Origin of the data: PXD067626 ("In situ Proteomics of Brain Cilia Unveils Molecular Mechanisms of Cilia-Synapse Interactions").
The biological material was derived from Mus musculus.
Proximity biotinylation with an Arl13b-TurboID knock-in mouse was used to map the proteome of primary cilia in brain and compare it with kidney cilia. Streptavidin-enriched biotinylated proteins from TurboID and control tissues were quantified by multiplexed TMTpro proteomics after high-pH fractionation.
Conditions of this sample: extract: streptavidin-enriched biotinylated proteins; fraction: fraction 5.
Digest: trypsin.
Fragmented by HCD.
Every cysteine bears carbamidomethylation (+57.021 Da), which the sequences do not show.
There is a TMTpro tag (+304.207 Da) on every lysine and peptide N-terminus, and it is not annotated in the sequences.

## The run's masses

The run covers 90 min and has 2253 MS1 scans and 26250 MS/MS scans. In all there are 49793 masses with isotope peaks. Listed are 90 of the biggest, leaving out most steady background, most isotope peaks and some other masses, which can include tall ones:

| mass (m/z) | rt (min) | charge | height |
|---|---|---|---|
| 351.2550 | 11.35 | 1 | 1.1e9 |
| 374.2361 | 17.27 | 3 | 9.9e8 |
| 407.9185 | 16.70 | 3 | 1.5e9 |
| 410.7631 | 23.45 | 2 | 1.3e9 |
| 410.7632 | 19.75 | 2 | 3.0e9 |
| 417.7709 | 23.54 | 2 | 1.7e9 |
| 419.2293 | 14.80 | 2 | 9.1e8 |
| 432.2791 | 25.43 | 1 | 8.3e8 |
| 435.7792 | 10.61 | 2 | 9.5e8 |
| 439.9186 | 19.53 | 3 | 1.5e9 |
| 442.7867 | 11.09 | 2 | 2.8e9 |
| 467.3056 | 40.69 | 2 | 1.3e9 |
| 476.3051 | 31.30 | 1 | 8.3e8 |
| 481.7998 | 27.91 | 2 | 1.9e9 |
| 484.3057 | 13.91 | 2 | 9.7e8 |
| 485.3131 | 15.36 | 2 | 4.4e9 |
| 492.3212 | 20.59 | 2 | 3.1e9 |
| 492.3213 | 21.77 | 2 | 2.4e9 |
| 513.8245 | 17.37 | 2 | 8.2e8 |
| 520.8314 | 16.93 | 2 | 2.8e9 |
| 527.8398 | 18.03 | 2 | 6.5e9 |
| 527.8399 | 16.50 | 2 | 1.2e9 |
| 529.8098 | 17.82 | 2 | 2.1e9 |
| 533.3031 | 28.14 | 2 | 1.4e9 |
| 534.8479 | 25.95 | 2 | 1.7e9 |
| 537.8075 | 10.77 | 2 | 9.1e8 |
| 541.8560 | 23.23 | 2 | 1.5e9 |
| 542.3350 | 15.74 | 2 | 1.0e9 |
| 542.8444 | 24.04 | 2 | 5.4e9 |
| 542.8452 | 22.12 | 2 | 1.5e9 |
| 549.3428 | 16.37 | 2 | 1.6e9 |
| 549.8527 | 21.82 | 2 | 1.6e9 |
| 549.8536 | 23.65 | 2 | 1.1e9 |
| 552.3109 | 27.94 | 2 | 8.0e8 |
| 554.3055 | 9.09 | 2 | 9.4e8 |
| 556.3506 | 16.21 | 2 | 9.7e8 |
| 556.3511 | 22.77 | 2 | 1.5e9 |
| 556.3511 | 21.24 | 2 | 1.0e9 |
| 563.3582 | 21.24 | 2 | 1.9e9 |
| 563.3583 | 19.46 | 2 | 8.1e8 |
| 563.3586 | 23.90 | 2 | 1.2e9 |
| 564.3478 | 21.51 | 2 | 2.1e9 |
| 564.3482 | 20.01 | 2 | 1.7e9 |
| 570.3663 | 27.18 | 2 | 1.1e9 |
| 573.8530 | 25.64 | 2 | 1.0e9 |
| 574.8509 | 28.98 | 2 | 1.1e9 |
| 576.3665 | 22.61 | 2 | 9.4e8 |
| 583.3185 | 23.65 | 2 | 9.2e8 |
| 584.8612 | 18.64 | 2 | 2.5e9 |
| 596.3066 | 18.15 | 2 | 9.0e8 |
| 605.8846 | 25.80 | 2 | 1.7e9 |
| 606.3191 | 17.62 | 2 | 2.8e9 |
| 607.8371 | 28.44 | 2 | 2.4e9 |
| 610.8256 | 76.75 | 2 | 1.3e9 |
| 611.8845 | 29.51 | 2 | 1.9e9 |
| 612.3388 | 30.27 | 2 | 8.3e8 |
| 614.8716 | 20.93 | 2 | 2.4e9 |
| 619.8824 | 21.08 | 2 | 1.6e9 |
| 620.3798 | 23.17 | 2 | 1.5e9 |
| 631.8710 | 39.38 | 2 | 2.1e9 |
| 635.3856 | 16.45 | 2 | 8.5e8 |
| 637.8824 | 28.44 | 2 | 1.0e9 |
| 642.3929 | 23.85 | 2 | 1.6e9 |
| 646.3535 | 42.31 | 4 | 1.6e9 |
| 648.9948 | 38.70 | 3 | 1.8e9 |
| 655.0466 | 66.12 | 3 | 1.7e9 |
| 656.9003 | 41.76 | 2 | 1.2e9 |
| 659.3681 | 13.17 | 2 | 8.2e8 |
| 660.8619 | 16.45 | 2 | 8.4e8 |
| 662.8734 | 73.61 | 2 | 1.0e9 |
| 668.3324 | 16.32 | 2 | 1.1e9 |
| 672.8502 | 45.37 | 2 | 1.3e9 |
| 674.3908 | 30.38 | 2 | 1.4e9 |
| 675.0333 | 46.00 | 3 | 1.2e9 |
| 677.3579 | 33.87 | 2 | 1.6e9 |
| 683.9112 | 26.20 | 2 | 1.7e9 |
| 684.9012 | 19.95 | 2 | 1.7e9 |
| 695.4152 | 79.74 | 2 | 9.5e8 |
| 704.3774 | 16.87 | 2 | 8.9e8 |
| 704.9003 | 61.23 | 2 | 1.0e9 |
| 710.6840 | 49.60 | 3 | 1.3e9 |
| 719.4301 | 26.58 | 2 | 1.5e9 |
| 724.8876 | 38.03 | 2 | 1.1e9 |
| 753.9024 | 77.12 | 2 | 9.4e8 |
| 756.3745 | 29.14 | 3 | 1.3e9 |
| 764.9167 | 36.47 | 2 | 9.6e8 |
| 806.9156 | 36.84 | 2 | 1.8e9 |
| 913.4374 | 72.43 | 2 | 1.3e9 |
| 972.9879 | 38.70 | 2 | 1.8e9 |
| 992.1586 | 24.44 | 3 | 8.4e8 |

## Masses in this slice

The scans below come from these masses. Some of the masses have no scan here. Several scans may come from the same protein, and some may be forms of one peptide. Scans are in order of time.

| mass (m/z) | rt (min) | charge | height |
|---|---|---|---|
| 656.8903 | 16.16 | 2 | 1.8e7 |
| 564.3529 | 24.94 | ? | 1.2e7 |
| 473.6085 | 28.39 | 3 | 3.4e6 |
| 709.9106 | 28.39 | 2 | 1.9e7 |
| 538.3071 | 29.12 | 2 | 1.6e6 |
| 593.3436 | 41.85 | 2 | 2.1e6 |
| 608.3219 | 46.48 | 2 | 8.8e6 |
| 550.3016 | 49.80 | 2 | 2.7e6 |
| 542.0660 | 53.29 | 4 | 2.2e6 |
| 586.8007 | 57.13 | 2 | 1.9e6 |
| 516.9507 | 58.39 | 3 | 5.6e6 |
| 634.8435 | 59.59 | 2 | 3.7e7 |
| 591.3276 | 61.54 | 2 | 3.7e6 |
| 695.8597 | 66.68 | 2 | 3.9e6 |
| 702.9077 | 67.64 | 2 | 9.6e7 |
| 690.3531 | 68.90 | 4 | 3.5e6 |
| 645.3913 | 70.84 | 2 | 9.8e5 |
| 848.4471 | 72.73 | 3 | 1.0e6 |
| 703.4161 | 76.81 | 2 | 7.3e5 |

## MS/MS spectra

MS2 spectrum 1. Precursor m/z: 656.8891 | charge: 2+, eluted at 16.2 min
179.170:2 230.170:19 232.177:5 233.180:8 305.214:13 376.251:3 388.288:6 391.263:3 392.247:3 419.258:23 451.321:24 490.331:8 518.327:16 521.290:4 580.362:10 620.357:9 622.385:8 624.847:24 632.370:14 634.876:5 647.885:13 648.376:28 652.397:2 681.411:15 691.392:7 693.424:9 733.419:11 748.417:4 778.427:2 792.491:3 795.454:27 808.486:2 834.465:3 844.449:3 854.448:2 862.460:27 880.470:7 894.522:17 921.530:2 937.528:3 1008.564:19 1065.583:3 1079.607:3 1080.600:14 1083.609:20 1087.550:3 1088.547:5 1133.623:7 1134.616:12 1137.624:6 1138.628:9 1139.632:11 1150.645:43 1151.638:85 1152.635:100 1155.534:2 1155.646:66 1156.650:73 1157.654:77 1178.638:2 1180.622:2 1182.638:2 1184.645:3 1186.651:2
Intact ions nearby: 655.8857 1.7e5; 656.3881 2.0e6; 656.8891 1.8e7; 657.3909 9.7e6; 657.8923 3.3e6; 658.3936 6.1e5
Suggested sequence: SEVAGNK 90%
Protein: A-kinase anchor protein SPHKAP (Sphkap, Q6NSW3)
Annotation: {"305.214": "cleaved tag", "392.247": "b1+", "451.321": "y1+", "521.290": "b2+", "620.357": "b3+", "622.385": "y3+", "647.885": "precursor-H2O++", "648.376": "precursor-NH3++", "691.392": "b4+", "693.424": "y4+", "748.417": "b5+", "792.491": "y5+", "834.465": "a6+", "844.449": "b6-H2O+", "862.460": "b6+", "921.530": "y6+"}

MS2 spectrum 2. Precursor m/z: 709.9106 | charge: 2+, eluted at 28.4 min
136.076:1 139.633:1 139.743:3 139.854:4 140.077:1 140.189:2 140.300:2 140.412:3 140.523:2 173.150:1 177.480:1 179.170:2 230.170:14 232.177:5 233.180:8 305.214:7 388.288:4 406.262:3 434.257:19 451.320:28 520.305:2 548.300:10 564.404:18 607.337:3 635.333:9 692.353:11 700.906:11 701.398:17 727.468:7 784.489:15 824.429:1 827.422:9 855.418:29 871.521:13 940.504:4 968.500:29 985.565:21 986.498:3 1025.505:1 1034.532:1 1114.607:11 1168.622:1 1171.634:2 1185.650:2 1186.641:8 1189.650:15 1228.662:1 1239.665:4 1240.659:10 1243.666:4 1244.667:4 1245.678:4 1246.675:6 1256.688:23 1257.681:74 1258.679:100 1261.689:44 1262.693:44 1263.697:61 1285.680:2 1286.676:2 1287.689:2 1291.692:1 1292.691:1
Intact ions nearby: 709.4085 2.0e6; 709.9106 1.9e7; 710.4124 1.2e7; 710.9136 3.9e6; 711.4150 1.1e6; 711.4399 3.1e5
Suggested sequence: ENSGYLK 99%
Protein: Mitochondrial import receptor subunit TOM70 (Tomm70, Q9CZW5)
Annotation: {"136.076": "imm. Y", "305.214": "cleaved tag", "406.262": "a1+", "434.257": "b1+", "451.320": "y1+", "520.305": "a2+", "548.300": "b2+", "564.404": "y2+", "607.337": "a3+", "635.333": "b3+", "692.353": "b4+", "700.906": "precursor-H2O++", "701.398": "precursor-NH3++", "727.468": "y3+", "784.489": "y4+", "827.422": "a5+", "855.418": "b5+", "871.521": "y5+", "940.504": "a6+", "968.500": "b6+", "985.565": "y6+"}

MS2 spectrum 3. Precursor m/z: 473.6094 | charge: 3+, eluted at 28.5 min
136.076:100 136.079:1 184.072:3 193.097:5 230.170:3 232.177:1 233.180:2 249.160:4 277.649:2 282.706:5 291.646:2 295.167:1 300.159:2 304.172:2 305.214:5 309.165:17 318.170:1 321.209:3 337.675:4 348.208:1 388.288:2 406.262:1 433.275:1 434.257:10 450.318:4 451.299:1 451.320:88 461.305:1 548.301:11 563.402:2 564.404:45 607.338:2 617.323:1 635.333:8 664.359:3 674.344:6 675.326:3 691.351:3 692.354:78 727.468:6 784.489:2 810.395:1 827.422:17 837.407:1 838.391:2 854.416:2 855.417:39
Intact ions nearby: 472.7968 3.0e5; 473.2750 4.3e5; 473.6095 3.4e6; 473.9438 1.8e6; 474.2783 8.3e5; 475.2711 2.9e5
The same neutral mass as scan 2, in a different charge state and at about the same time. Recurring here: scan 2's b2+, b3+, b4+, b5+, y1+, y2+, y3+ and y4+.
Suggested sequence: ENSGYLK 99%
Protein: Mitochondrial import receptor subunit TOM70 (Tomm70, Q9CZW5)
Annotation: {"136.076": "imm. Y", "282.706": "y2++", "305.214": "cleaved tag", "406.262": "a1+", "434.257": "b1+", "451.320": "y1+", "548.301": "b2+", "564.404": "y2+", "607.338": "a3+", "617.323": "b3-H2O+", "635.333": "b3+", "664.359": "a4+", "674.344": "b4-H2O+", "675.326": "b4-NH3+", "692.354": "b4+", "727.468": "y3+", "784.489": "y4+", "827.422": "a5+", "837.407": "b5-H2O+", "838.391": "b5-NH3+", "855.417": "b5+"}

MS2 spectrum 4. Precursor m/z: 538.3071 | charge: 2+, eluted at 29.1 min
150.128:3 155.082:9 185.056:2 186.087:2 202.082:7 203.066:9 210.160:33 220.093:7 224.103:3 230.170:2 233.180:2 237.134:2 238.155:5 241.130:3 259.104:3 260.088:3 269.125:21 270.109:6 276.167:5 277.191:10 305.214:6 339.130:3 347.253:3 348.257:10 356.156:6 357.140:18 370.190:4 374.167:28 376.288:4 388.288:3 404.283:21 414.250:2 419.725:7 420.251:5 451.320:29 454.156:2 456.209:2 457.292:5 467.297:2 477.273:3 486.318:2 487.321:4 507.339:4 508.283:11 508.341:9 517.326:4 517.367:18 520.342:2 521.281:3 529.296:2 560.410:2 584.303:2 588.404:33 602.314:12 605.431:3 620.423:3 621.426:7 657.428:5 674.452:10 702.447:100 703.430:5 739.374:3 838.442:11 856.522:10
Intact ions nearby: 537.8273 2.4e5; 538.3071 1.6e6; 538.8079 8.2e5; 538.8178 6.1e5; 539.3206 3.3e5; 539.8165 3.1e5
Suggested sequence: VLANPGNS 95%
Protein: Importin subunit beta-1 (Kpnb1, P70168)
Annotation: {"155.082": "int(PG)", "186.087": "int(AN)", "202.082": "y2-H2O+", "203.066": "y2-NH3+", "220.093": "y2+", "259.104": "y3-H2O+", "260.088": "y3-NH3+", "269.125": "int(NPG)", "305.214": "cleaved tag", "356.156": "y4-H2O+", "357.140": "y4-NH3+", "374.167": "y4+", "376.288": "a1+", "404.283": "b1+", "517.367": "b2+", "529.296": "precursor-H2O++", "560.410": "a3+", "588.404": "b3+", "674.452": "a4+", "702.447": "b4+", "856.522": "b6+"}

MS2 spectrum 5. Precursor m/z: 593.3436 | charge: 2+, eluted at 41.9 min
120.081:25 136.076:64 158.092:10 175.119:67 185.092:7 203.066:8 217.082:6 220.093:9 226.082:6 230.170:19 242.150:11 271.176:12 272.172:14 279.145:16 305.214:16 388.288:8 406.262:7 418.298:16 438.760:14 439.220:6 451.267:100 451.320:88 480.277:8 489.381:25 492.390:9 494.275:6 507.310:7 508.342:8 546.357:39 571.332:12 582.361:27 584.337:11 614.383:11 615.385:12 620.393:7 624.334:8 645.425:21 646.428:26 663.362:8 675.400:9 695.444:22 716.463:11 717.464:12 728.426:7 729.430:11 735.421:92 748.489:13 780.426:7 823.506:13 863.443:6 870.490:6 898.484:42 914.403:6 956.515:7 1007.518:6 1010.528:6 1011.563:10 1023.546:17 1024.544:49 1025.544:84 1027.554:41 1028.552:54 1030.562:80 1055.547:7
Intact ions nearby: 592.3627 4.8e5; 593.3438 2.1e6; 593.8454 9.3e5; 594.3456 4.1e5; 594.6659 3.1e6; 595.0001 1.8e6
Suggested sequence: TTLDYLR 95%
Protein: DCN1-like protein 4 (Dcun1d4, Q8CCA0)
Annotation: {"136.076": "imm. Y", "158.092": "y1-NH3+", "175.119": "y1+", "271.176": "y2-NH3+", "305.214": "cleaved tag", "406.262": "b1+", "451.267": "y3+", "507.310": "b2+", "584.337": "precursor-H2O++", "620.393": "b3+", "735.421": "b4+", "780.426": "y6+", "870.490": "a5+", "898.484": "b5+", "1011.563": "b6+"}

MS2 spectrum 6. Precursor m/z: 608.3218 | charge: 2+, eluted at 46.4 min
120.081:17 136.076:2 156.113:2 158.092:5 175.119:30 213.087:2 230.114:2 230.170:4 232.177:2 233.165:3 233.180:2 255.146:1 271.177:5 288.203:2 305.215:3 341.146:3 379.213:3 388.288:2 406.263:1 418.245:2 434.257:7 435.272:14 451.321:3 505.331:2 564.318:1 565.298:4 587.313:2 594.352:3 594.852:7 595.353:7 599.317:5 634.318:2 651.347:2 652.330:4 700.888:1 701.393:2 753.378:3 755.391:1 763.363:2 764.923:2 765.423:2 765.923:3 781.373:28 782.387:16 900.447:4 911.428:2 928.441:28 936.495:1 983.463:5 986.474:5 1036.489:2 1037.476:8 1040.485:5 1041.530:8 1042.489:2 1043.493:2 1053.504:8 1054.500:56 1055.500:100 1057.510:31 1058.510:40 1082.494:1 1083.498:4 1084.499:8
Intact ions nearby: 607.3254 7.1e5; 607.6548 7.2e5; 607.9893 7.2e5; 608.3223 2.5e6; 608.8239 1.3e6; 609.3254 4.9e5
Suggested sequence: EMSEFIR 99%
Protein: Growth arrest-specific protein 7 (Gas7, F6QB26) (or a close relative)
Annotation: {"120.081": "imm. F", "158.092": "y1-NH3+", "175.119": "y1+", "271.177": "y2-NH3+", "288.203": "y2+", "305.215": "cleaved tag", "406.263": "a1+", "418.245": "y3-NH3+", "434.257": "b1+", "435.272": "y3+", "564.318": "y4+", "565.298": "b2+", "599.317": "precursor-H2O++", "634.318": "b3-H2O+", "651.347": "y5+", "652.330": "b3+", "753.378": "a4+", "763.363": "b4-H2O+", "781.373": "b4+", "782.387": "y6+", "900.447": "a5+", "928.441": "b5+", "1041.530": "b6+"}

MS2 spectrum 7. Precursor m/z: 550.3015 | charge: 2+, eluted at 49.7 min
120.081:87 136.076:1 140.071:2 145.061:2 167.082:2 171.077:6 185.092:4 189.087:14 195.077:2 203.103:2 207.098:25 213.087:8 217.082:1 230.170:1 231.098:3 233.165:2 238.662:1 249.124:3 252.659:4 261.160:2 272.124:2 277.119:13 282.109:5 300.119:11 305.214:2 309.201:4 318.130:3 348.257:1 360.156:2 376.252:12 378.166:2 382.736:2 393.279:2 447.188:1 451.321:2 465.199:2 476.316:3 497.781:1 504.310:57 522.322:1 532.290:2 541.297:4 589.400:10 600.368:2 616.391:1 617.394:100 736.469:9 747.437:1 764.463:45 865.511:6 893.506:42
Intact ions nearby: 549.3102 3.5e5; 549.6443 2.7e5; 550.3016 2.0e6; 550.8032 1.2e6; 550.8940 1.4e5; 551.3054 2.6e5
Suggested sequence: AQLFETS 95%
Protein: Ras-related protein Rab-24 (Rab24, P35290)
Annotation: {"120.081": "imm. F", "189.087": "y2-H2O+", "203.103": "int(ET-CO)", "207.098": "y2+", "213.087": "int(ET-H2O)", "231.098": "int(ET)", "233.165": "int(LF-CO)", "249.124": "int(FE-CO)", "261.160": "int(LF)", "277.119": "int(FE)", "305.214": "cleaved tag", "318.130": "y3-H2O+", "348.257": "a1+", "360.156": "int(FET-H2O)", "376.252": "b1+", "378.166": "int(FET)", "465.199": "y4-H2O+", "476.316": "a2+", "504.310": "b2+", "541.297": "precursor-H2O++", "589.400": "a3+", "600.368": "b3-NH3+", "617.394": "b3+", "736.469": "a4+", "747.437": "b4-NH3+", "764.463": "b4+", "865.511": "a5+", "893.506": "b5+"}

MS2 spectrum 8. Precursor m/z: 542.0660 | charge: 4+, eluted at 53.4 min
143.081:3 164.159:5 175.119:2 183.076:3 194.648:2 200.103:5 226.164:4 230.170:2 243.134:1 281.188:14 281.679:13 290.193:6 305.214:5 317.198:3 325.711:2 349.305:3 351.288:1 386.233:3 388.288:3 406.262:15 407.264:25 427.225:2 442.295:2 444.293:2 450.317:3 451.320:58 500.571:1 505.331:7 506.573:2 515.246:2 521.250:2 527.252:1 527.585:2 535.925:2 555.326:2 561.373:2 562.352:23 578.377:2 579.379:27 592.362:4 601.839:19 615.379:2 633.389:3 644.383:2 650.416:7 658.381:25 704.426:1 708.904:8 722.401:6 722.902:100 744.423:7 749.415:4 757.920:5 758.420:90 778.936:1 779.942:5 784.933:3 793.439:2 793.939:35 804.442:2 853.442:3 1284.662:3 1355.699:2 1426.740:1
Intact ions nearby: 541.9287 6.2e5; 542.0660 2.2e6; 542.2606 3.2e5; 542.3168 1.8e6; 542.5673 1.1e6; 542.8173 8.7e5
Suggested sequence: TVSPDRLELEAAQK 99%
Protein: Importin subunit beta-1 (Kpnb1, P70168)
Annotation: {"143.081": "int(AA)", "200.103": "int(AQ)", "226.164": "y1++", "243.134": "int(LE)", "281.679": "y2-NH3++", "290.193": "y2++", "305.214": "cleaved tag", "317.198": "y3-NH3++", "325.711": "y3++", "406.262": "b1+", "451.320": "y1+", "505.331": "b2+", "562.352": "y2-NH3+", "579.379": "y2+", "592.362": "b3+", "601.839": "b8++", "633.389": "y3-NH3+", "650.416": "y3+", "658.381": "b9++", "704.426": "y4-NH3+", "722.902": "b10++", "749.415": "b11-H2O++", "758.420": "b11++", "778.936": "y11-NH3++", "784.933": "b12-H2O++", "793.939": "b12++", "804.442": "b5+"}

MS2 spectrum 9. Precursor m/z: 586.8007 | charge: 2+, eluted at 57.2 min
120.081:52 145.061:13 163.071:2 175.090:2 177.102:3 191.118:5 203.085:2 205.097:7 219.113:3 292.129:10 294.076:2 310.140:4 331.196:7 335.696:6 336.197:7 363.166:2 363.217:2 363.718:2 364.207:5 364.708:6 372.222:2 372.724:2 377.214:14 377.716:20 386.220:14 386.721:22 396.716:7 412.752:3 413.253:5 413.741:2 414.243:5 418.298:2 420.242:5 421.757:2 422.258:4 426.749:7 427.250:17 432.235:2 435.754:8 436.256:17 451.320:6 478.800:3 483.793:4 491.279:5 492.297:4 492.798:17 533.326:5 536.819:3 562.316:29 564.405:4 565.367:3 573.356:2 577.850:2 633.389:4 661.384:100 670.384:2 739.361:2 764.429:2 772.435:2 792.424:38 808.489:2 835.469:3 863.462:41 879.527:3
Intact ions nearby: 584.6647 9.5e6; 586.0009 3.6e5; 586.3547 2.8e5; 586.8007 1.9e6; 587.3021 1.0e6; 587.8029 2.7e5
Suggested sequence: DAAVMAFGS 99%
Protein: Importin subunit beta-1 (Kpnb1, P70168)
Annotation: {"120.081": "imm. F", "145.061": "y2-H2O+", "163.071": "y2+", "175.090": "int(MA-CO)", "177.102": "int(FG-CO)", "191.118": "int(AF-CO)", "203.085": "int(MA)", "205.097": "int(FG)", "219.113": "int(AF)", "292.129": "y3-H2O+", "310.140": "y3+", "363.166": "y4-H2O+", "420.242": "b1+", "491.279": "b2+", "562.316": "b3+", "633.389": "a4+", "661.384": "b4+", "764.429": "a5+", "792.424": "b5+", "835.469": "a6+", "863.462": "b6+"}

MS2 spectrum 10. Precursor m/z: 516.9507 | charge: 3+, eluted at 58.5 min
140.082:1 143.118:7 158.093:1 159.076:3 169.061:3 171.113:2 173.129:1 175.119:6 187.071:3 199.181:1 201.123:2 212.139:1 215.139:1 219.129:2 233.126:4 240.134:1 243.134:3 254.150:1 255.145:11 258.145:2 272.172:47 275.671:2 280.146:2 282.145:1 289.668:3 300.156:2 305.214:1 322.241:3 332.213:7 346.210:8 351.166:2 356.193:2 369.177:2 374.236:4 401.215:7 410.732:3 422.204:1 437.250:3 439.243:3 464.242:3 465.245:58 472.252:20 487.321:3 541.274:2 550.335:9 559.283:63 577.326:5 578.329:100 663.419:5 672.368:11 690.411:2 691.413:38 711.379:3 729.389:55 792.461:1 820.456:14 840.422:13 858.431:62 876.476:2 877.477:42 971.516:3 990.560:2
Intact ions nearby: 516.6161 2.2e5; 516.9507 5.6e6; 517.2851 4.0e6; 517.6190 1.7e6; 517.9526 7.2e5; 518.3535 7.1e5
Suggested sequence: CLIEGLSAEPR 99%
Protein: Importin subunit beta-1 (Kpnb1, P70168)
Annotation: {"143.118": "int(GL-CO)", "158.093": "y1-NH3+", "159.076": "int(SA)", "169.061": "int(EG-H2O)", "171.113": "int(GL)", "173.129": "int(LS-CO)", "175.119": "y1+", "187.071": "int(EG)", "201.123": "int(LS)", "215.139": "int(IE-CO)", "240.134": "int(GLS-H2O)", "243.134": "int(IE)", "255.145": "y2-NH3+", "258.145": "int(GLS)", "272.172": "y2+", "280.146": "y5++", "282.145": "int(IEG-H2O)", "300.156": "int(IEG)", "305.214": "cleaved tag", "356.193": "y7-H2O++", "401.215": "y3+", "437.250": "a1+", "465.245": "b1+", "472.252": "y4+", "541.274": "y5-H2O+", "550.335": "a2+", "559.283": "y5+", "578.329": "b2+", "663.419": "a3+", "672.368": "y6+", "691.413": "b3+", "711.379": "y7-H2O+", "729.389": "y7+", "792.461": "a4+", "820.456": "b4+", "840.422": "y8-H2O+", "858.431": "y8+", "877.477": "b5+", "971.516": "y9+", "990.560": "b6+"}

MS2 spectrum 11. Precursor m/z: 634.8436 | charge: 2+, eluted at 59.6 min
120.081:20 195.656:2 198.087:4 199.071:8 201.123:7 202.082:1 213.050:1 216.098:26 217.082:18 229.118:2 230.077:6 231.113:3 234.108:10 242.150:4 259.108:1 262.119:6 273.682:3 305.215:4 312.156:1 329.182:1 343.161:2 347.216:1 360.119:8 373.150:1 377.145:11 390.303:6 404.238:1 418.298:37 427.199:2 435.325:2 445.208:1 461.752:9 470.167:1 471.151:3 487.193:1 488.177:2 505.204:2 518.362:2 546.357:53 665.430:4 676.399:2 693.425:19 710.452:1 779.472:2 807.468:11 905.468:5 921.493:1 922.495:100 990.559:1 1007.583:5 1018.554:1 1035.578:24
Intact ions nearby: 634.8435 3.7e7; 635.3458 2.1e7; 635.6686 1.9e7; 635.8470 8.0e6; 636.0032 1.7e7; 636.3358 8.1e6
Suggested sequence: IQFNDLQS 99%
Protein: Importin subunit beta-1 (Kpnb1, P70168)
Annotation: {"120.081": "imm. F", "201.123": "int(DL-CO)", "202.082": "int(ND-CO)", "216.098": "y2-H2O+", "217.082": "y2-NH3+", "229.118": "int(DL)", "230.077": "int(ND)", "234.108": "y2+", "242.150": "int(LQ)", "262.119": "int(FN)", "305.215": "cleaved tag", "329.182": "y3-H2O+", "343.161": "int(NDL)", "377.145": "int(FND)", "390.303": "a1+", "418.298": "b1+", "505.204": "int(QFND)", "518.362": "a2+", "546.357": "b2+", "665.430": "a3+", "676.399": "b3-NH3+", "693.425": "b3+", "779.472": "a4+", "807.468": "b4+", "905.468": "b5-NH3+", "922.495": "b5+", "1007.583": "a6+", "1018.554": "b6-NH3+", "1035.578": "b6+"}

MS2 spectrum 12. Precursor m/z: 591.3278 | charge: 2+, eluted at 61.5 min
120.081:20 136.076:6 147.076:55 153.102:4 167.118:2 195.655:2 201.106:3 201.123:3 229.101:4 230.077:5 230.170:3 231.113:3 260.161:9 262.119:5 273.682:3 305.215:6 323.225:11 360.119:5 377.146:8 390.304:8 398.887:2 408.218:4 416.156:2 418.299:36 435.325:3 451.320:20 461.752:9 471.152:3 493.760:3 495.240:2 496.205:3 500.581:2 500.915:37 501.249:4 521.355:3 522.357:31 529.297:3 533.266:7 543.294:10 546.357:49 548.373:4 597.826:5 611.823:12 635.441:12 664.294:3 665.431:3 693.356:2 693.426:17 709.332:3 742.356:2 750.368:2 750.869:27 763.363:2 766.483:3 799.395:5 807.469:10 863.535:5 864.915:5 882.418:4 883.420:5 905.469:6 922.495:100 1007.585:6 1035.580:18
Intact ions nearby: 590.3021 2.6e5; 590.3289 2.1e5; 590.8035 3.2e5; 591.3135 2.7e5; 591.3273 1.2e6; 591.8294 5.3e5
Against scan 11, this peptide measures about 87.03 Da lighter. The peaks in common include that scan's b1+, b2+, b3+, b4+, b5+ and b6+. Moved by the same mass: scan 11's y2+ to 147.076 (y1+ here).
Suggested sequence: IQFNDLQ 98%
Protein: Importin subunit beta-1 (Kpnb1, P70168)
Annotation: {"120.081": "imm. F", "147.076": "y1+", "230.077": "int(ND)", "260.161": "y2+", "262.119": "int(FN)", "305.215": "cleaved tag", "377.146": "int(FND)", "390.304": "a1+", "418.299": "b1+", "546.357": "b2+", "665.431": "a3+", "693.426": "b3+", "807.469": "b4+", "905.469": "b5-NH3+", "922.495": "b5+", "1007.585": "a6+", "1035.580": "b6+"}

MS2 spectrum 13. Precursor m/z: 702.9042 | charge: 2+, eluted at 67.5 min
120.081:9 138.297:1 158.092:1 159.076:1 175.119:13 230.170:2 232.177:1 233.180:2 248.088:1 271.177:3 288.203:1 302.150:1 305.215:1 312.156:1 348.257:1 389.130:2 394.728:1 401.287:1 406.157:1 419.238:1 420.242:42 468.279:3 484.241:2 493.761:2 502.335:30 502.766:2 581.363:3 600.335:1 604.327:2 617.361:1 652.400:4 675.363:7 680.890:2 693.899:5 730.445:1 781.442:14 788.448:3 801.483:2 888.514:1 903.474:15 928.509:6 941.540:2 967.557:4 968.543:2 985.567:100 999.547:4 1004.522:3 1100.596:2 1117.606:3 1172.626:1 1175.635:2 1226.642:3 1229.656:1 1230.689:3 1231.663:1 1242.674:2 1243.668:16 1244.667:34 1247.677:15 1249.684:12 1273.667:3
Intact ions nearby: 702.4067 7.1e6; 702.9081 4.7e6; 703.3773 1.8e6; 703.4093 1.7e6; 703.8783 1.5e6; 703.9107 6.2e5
Suggested sequence: DPSAIDTLLR 99%
Protein: Interferon-induced protein with tetratricopeptide repeats 2 (Ifit2, Q64112)
Annotation: {"158.092": "y1-NH3+", "159.076": "int(SA)", "175.119": "y1+", "271.177": "y2-NH3+", "288.203": "y2+", "305.215": "cleaved tag", "401.287": "y3+", "420.242": "b1+", "484.241": "int(PSAID)", "502.335": "y4+", "600.335": "y5-NH3+", "604.327": "b3+", "617.361": "y5+", "675.363": "b4+", "693.899": "precursor-H2O++", "730.445": "y6+", "788.448": "b5+", "801.483": "y7+", "888.514": "y8+", "903.474": "b6+", "967.557": "y9-H2O+", "968.543": "y9-NH3+", "985.567": "y9+", "1004.522": "b7+", "1117.606": "b8+", "1230.689": "b9+"}

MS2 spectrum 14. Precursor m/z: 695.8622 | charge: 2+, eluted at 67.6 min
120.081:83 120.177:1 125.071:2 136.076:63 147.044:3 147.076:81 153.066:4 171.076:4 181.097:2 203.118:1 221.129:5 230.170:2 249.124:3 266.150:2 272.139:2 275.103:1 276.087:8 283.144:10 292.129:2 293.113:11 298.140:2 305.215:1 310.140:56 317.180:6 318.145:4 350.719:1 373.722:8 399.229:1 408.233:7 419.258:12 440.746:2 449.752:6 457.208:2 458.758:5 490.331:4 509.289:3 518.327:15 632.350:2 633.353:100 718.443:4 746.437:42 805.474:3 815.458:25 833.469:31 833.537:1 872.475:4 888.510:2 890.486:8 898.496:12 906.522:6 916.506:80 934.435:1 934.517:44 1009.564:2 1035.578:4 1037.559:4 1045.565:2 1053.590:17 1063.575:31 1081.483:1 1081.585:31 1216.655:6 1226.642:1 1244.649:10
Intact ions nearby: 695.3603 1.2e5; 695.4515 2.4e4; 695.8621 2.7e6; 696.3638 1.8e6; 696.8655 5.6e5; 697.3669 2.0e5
Suggested sequence: NVDLSTFYQ 99%
Protein: Mitochondrial import receptor subunit TOM70 (Tomm70, Q9CZW5)
Annotation: {"120.081": "imm. F", "136.076": "imm. Y", "147.076": "y1+", "221.129": "int(TF-CO)", "249.124": "int(TF)", "292.129": "y2-H2O+", "293.113": "y2-NH3+", "305.215": "cleaved tag", "310.140": "y2+", "419.258": "b1+", "457.208": "y3+", "490.331": "a2+", "518.327": "b2+", "633.353": "b3+", "718.443": "a4+", "746.437": "b4+", "805.474": "a5+", "815.458": "b5-H2O+", "833.469": "b5+", "906.522": "a6+", "916.506": "b6-H2O+", "934.517": "b6+", "1053.590": "a7+", "1063.575": "b7-H2O+", "1081.585": "b7+", "1216.655": "a8+", "1226.642": "b8-H2O+", "1244.649": "b8+"}

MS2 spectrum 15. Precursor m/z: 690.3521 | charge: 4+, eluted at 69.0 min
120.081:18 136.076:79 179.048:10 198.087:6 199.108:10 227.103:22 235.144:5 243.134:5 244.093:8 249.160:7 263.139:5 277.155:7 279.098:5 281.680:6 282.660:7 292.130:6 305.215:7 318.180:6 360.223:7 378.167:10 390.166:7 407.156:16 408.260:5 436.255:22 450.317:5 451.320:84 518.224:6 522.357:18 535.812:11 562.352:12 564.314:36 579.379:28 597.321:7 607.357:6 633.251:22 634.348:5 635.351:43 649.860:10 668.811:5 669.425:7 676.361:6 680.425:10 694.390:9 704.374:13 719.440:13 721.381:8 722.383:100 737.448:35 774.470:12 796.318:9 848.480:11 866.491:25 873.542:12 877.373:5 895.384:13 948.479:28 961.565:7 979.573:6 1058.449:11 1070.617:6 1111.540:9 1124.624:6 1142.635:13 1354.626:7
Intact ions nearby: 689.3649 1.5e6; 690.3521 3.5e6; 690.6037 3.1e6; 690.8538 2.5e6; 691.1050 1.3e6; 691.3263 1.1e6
Suggested sequence: MQASPEYQDYVYLEGTQK 99%
Protein: Rho GTPase-activating protein 35 (Arhgap35, Q91YM2)
Annotation: {"136.076": "imm. Y", "199.108": "int(PE-CO)", "227.103": "int(PE)", "235.144": "int(YV-CO)", "243.134": "int(LE)", "244.093": "int(QD)", "249.160": "int(YL-CO)", "263.139": "int(YV)", "277.155": "int(YL)", "279.098": "int(DY)", "281.680": "y2-NH3++", "292.130": "int(YQ)", "305.215": "cleaved tag", "360.223": "y4-H2O++", "378.167": "int(DYV)", "390.166": "int(PEY)", "407.156": "int(YQD)", "408.260": "a1+", "436.255": "b1+", "451.320": "y1+", "518.224": "int(PEYQ)", "562.352": "y2-NH3+", "564.314": "b2+", "579.379": "y2+", "607.357": "a3+", "633.251": "int(PEYQD)", "635.351": "b3+", "680.425": "y3+", "694.390": "a4+", "704.374": "b4-H2O+", "719.440": "y4-H2O+", "722.383": "b4+", "737.448": "y4+", "796.318": "int(PEYQDY)", "848.480": "y5-H2O+", "866.491": "y5+", "948.479": "b6+", "961.565": "y6-H2O+", "979.573": "y6+", "1111.540": "b7+", "1124.624": "y7-H2O+", "1142.635": "y7+", "1354.626": "b9+"}

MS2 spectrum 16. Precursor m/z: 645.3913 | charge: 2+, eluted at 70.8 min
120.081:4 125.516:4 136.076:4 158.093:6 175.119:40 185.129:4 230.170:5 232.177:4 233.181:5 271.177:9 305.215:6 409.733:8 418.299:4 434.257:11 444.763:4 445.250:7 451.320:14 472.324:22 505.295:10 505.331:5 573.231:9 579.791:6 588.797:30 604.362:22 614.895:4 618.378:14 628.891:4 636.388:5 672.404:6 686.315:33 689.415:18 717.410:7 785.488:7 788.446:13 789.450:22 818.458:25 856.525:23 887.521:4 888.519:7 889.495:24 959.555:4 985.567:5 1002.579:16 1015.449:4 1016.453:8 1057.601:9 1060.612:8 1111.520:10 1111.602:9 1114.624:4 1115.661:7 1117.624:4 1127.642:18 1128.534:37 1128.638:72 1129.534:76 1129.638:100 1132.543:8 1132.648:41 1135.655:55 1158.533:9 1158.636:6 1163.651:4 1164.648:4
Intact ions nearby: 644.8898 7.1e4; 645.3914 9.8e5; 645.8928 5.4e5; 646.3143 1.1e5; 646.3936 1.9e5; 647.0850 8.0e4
Suggested sequence: EAIAEALLR 99%
Protein: A-kinase anchor protein SPHKAP (Sphkap, Q6NSW3)
Annotation: {"158.093": "y1-NH3+", "175.119": "y1+", "271.177": "y2-NH3+", "305.215": "cleaved tag", "434.257": "b1+", "472.324": "y4+", "505.295": "b2+", "618.378": "b3+", "636.388": "precursor-H2O++", "672.404": "y6+", "689.415": "b4+", "785.488": "y7+", "818.458": "b5+", "856.525": "y8+", "889.495": "b6+", "1002.579": "b7+", "1115.661": "b8+"}

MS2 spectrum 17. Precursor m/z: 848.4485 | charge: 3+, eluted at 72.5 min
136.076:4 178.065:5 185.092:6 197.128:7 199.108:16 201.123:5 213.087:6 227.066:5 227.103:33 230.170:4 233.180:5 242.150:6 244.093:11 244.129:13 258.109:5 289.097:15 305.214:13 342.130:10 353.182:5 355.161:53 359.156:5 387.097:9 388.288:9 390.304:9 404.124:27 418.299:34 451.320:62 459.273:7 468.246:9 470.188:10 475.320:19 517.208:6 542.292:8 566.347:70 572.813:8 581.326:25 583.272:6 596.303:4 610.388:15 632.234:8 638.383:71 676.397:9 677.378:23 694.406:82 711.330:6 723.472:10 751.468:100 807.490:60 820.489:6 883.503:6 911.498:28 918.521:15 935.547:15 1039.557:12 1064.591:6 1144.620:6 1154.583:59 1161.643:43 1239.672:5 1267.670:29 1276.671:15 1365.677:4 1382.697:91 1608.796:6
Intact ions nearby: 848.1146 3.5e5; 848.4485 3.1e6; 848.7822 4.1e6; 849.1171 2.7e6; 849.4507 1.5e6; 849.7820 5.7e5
Suggested sequence: IGYICQDIDPEQLQDK 99%
Protein: Importin subunit beta-1 (Kpnb1, P70168)
Annotation: {"136.076": "imm. Y", "185.092": "int(DP-CO)", "199.108": "int(PE-CO)", "213.087": "int(DP)", "227.103": "int(PE)", "242.150": "int(QL)", "244.093": "int(QD)", "258.109": "int(EQ)", "289.097": "int(CQ)", "305.214": "cleaved tag", "342.130": "int(DPE)", "355.161": "int(PEQ)", "390.304": "a1+", "404.124": "int(CQD)", "418.299": "b1+", "451.320": "y1+", "459.273": "y5-H2O++", "468.246": "int(PEQL)", "470.188": "int(DPEQ)", "475.320": "b2+", "517.208": "int(ICQD)", "566.347": "y2+", "572.813": "y7-NH3++", "581.326": "y7++", "596.303": "int(PEQLQ)", "610.388": "a3+", "638.383": "b3+", "676.397": "y3-H2O+", "677.378": "y3-NH3+", "694.406": "y3+", "711.330": "int(PEQLQD)", "723.472": "a4+", "751.468": "b4+", "807.490": "y4+", "883.503": "a5+", "911.498": "b5+", "918.521": "y5-NH3+", "935.547": "y5+", "1039.557": "b6+", "1064.591": "y6+", "1144.620": "y7-NH3+", "1154.583": "b7+", "1161.643": "y7+", "1239.672": "a8+", "1267.670": "b8+", "1276.671": "y8+", "1365.677": "b9-NH3+", "1382.697": "b9+", "1608.796": "b11+"}

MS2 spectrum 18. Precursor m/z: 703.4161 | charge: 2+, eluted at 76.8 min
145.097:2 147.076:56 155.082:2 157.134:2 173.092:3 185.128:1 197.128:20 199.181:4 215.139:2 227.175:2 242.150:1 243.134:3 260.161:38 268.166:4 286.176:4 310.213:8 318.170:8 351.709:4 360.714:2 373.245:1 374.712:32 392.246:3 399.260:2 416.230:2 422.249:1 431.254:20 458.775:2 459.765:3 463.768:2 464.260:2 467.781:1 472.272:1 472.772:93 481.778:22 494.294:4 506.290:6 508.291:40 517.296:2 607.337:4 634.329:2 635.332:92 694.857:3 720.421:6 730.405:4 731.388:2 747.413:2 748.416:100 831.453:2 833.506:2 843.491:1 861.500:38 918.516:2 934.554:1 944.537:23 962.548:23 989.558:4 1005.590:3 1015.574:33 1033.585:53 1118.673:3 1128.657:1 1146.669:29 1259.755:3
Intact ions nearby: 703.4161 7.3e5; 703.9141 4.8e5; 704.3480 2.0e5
Suggested sequence: SNEILTAIIQ 99%
Protein: Importin subunit beta-1 (Kpnb1, P70168)
Annotation: {"145.097": "int(TA-CO)", "147.076": "y1+", "155.082": "int(TA-H2O)", "157.134": "int(AI-CO)", "173.092": "int(TA)", "185.128": "int(AI)", "197.128": "int(LT-H2O)", "199.181": "int(IL-CO)", "215.139": "int(LT)", "227.175": "int(IL)", "242.150": "y2-H2O+", "243.134": "y2-NH3+", "260.161": "y2+", "268.166": "int(LTA-H2O)", "286.176": "int(LTA)", "373.245": "y3+", "392.246": "b1+", "399.260": "int(ILTA)", "506.290": "b2+", "607.337": "a3+", "635.332": "b3+", "720.421": "a4+", "730.405": "b4-H2O+", "731.388": "b4-NH3+", "748.416": "b4+", "833.506": "a5+", "843.491": "b5-H2O+", "861.500": "b5+", "934.554": "a6+", "944.537": "b6-H2O+", "962.548": "b6+", "1005.590": "a7+", "1015.574": "b7-H2O+", "1033.585": "b7+", "1118.673": "a8+", "1128.657": "b8-H2O+", "1146.669": "b8+", "1259.755": "b9+"}

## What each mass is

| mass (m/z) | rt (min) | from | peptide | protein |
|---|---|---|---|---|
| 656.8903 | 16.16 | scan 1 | SEVAGNK | Sphkap |
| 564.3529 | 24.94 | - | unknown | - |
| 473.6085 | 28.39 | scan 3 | ENSGYLK | Tomm70 |
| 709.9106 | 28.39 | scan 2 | ENSGYLK | Tomm70 |
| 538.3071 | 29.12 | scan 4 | VLANPGNS | Kpnb1 |
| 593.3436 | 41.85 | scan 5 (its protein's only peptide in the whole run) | TTLDYLR | Dcun1d4 (rests on one peptide) |
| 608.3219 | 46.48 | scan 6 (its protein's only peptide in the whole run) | EMSEFIR | Gas7 (or a close relative) (rests on one peptide) |
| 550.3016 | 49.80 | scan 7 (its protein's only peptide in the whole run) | AQLFETS | Rab24 (rests on one peptide) |
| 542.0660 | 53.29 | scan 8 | TVSPDRLELEAAQK | Kpnb1 |
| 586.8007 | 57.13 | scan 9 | DAAVMAFGS | Kpnb1 |
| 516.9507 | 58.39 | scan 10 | CLIEGLSAEPR | Kpnb1 |
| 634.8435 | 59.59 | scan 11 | IQFNDLQS | Kpnb1 |
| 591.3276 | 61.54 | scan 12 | IQFNDLQ | Kpnb1 |
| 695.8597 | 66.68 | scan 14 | NVDLSTFYQ | Tomm70 |
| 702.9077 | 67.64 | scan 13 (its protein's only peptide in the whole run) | DPSAIDTLLR | Ifit2 (rests on one peptide) |
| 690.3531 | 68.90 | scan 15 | MQASPEYQDYVYLEGTQK | Arhgap35 |
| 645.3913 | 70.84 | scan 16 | EAIAEALLR | Sphkap |
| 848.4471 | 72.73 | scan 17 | IGYICQDIDPEQLQDK | Kpnb1 |
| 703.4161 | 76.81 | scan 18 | SNEILTAIIQ | Kpnb1 |

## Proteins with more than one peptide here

- Scans 1 and 16: 2 peptides of A-kinase anchor protein SPHKAP (Sphkap, Q6NSW3). These scans cover residues 308-314 and 613-621 of its 1687 residues.
- Scans 2, 3 and 14: 2 peptides of Mitochondrial import receptor subunit TOM70 (Tomm70, Q9CZW5). These scans cover residues 152-160 and 297-303 of its 611 residues.
- Scans 4, 8, 9, 10, 11, 12, 17 and 18: 8 peptides of Importin subunit beta-1 (Kpnb1, P70168). These scans cover residues 10-23, 43-50, 154-179, 384-392, 455-465 and 575-582 of its 876 residues.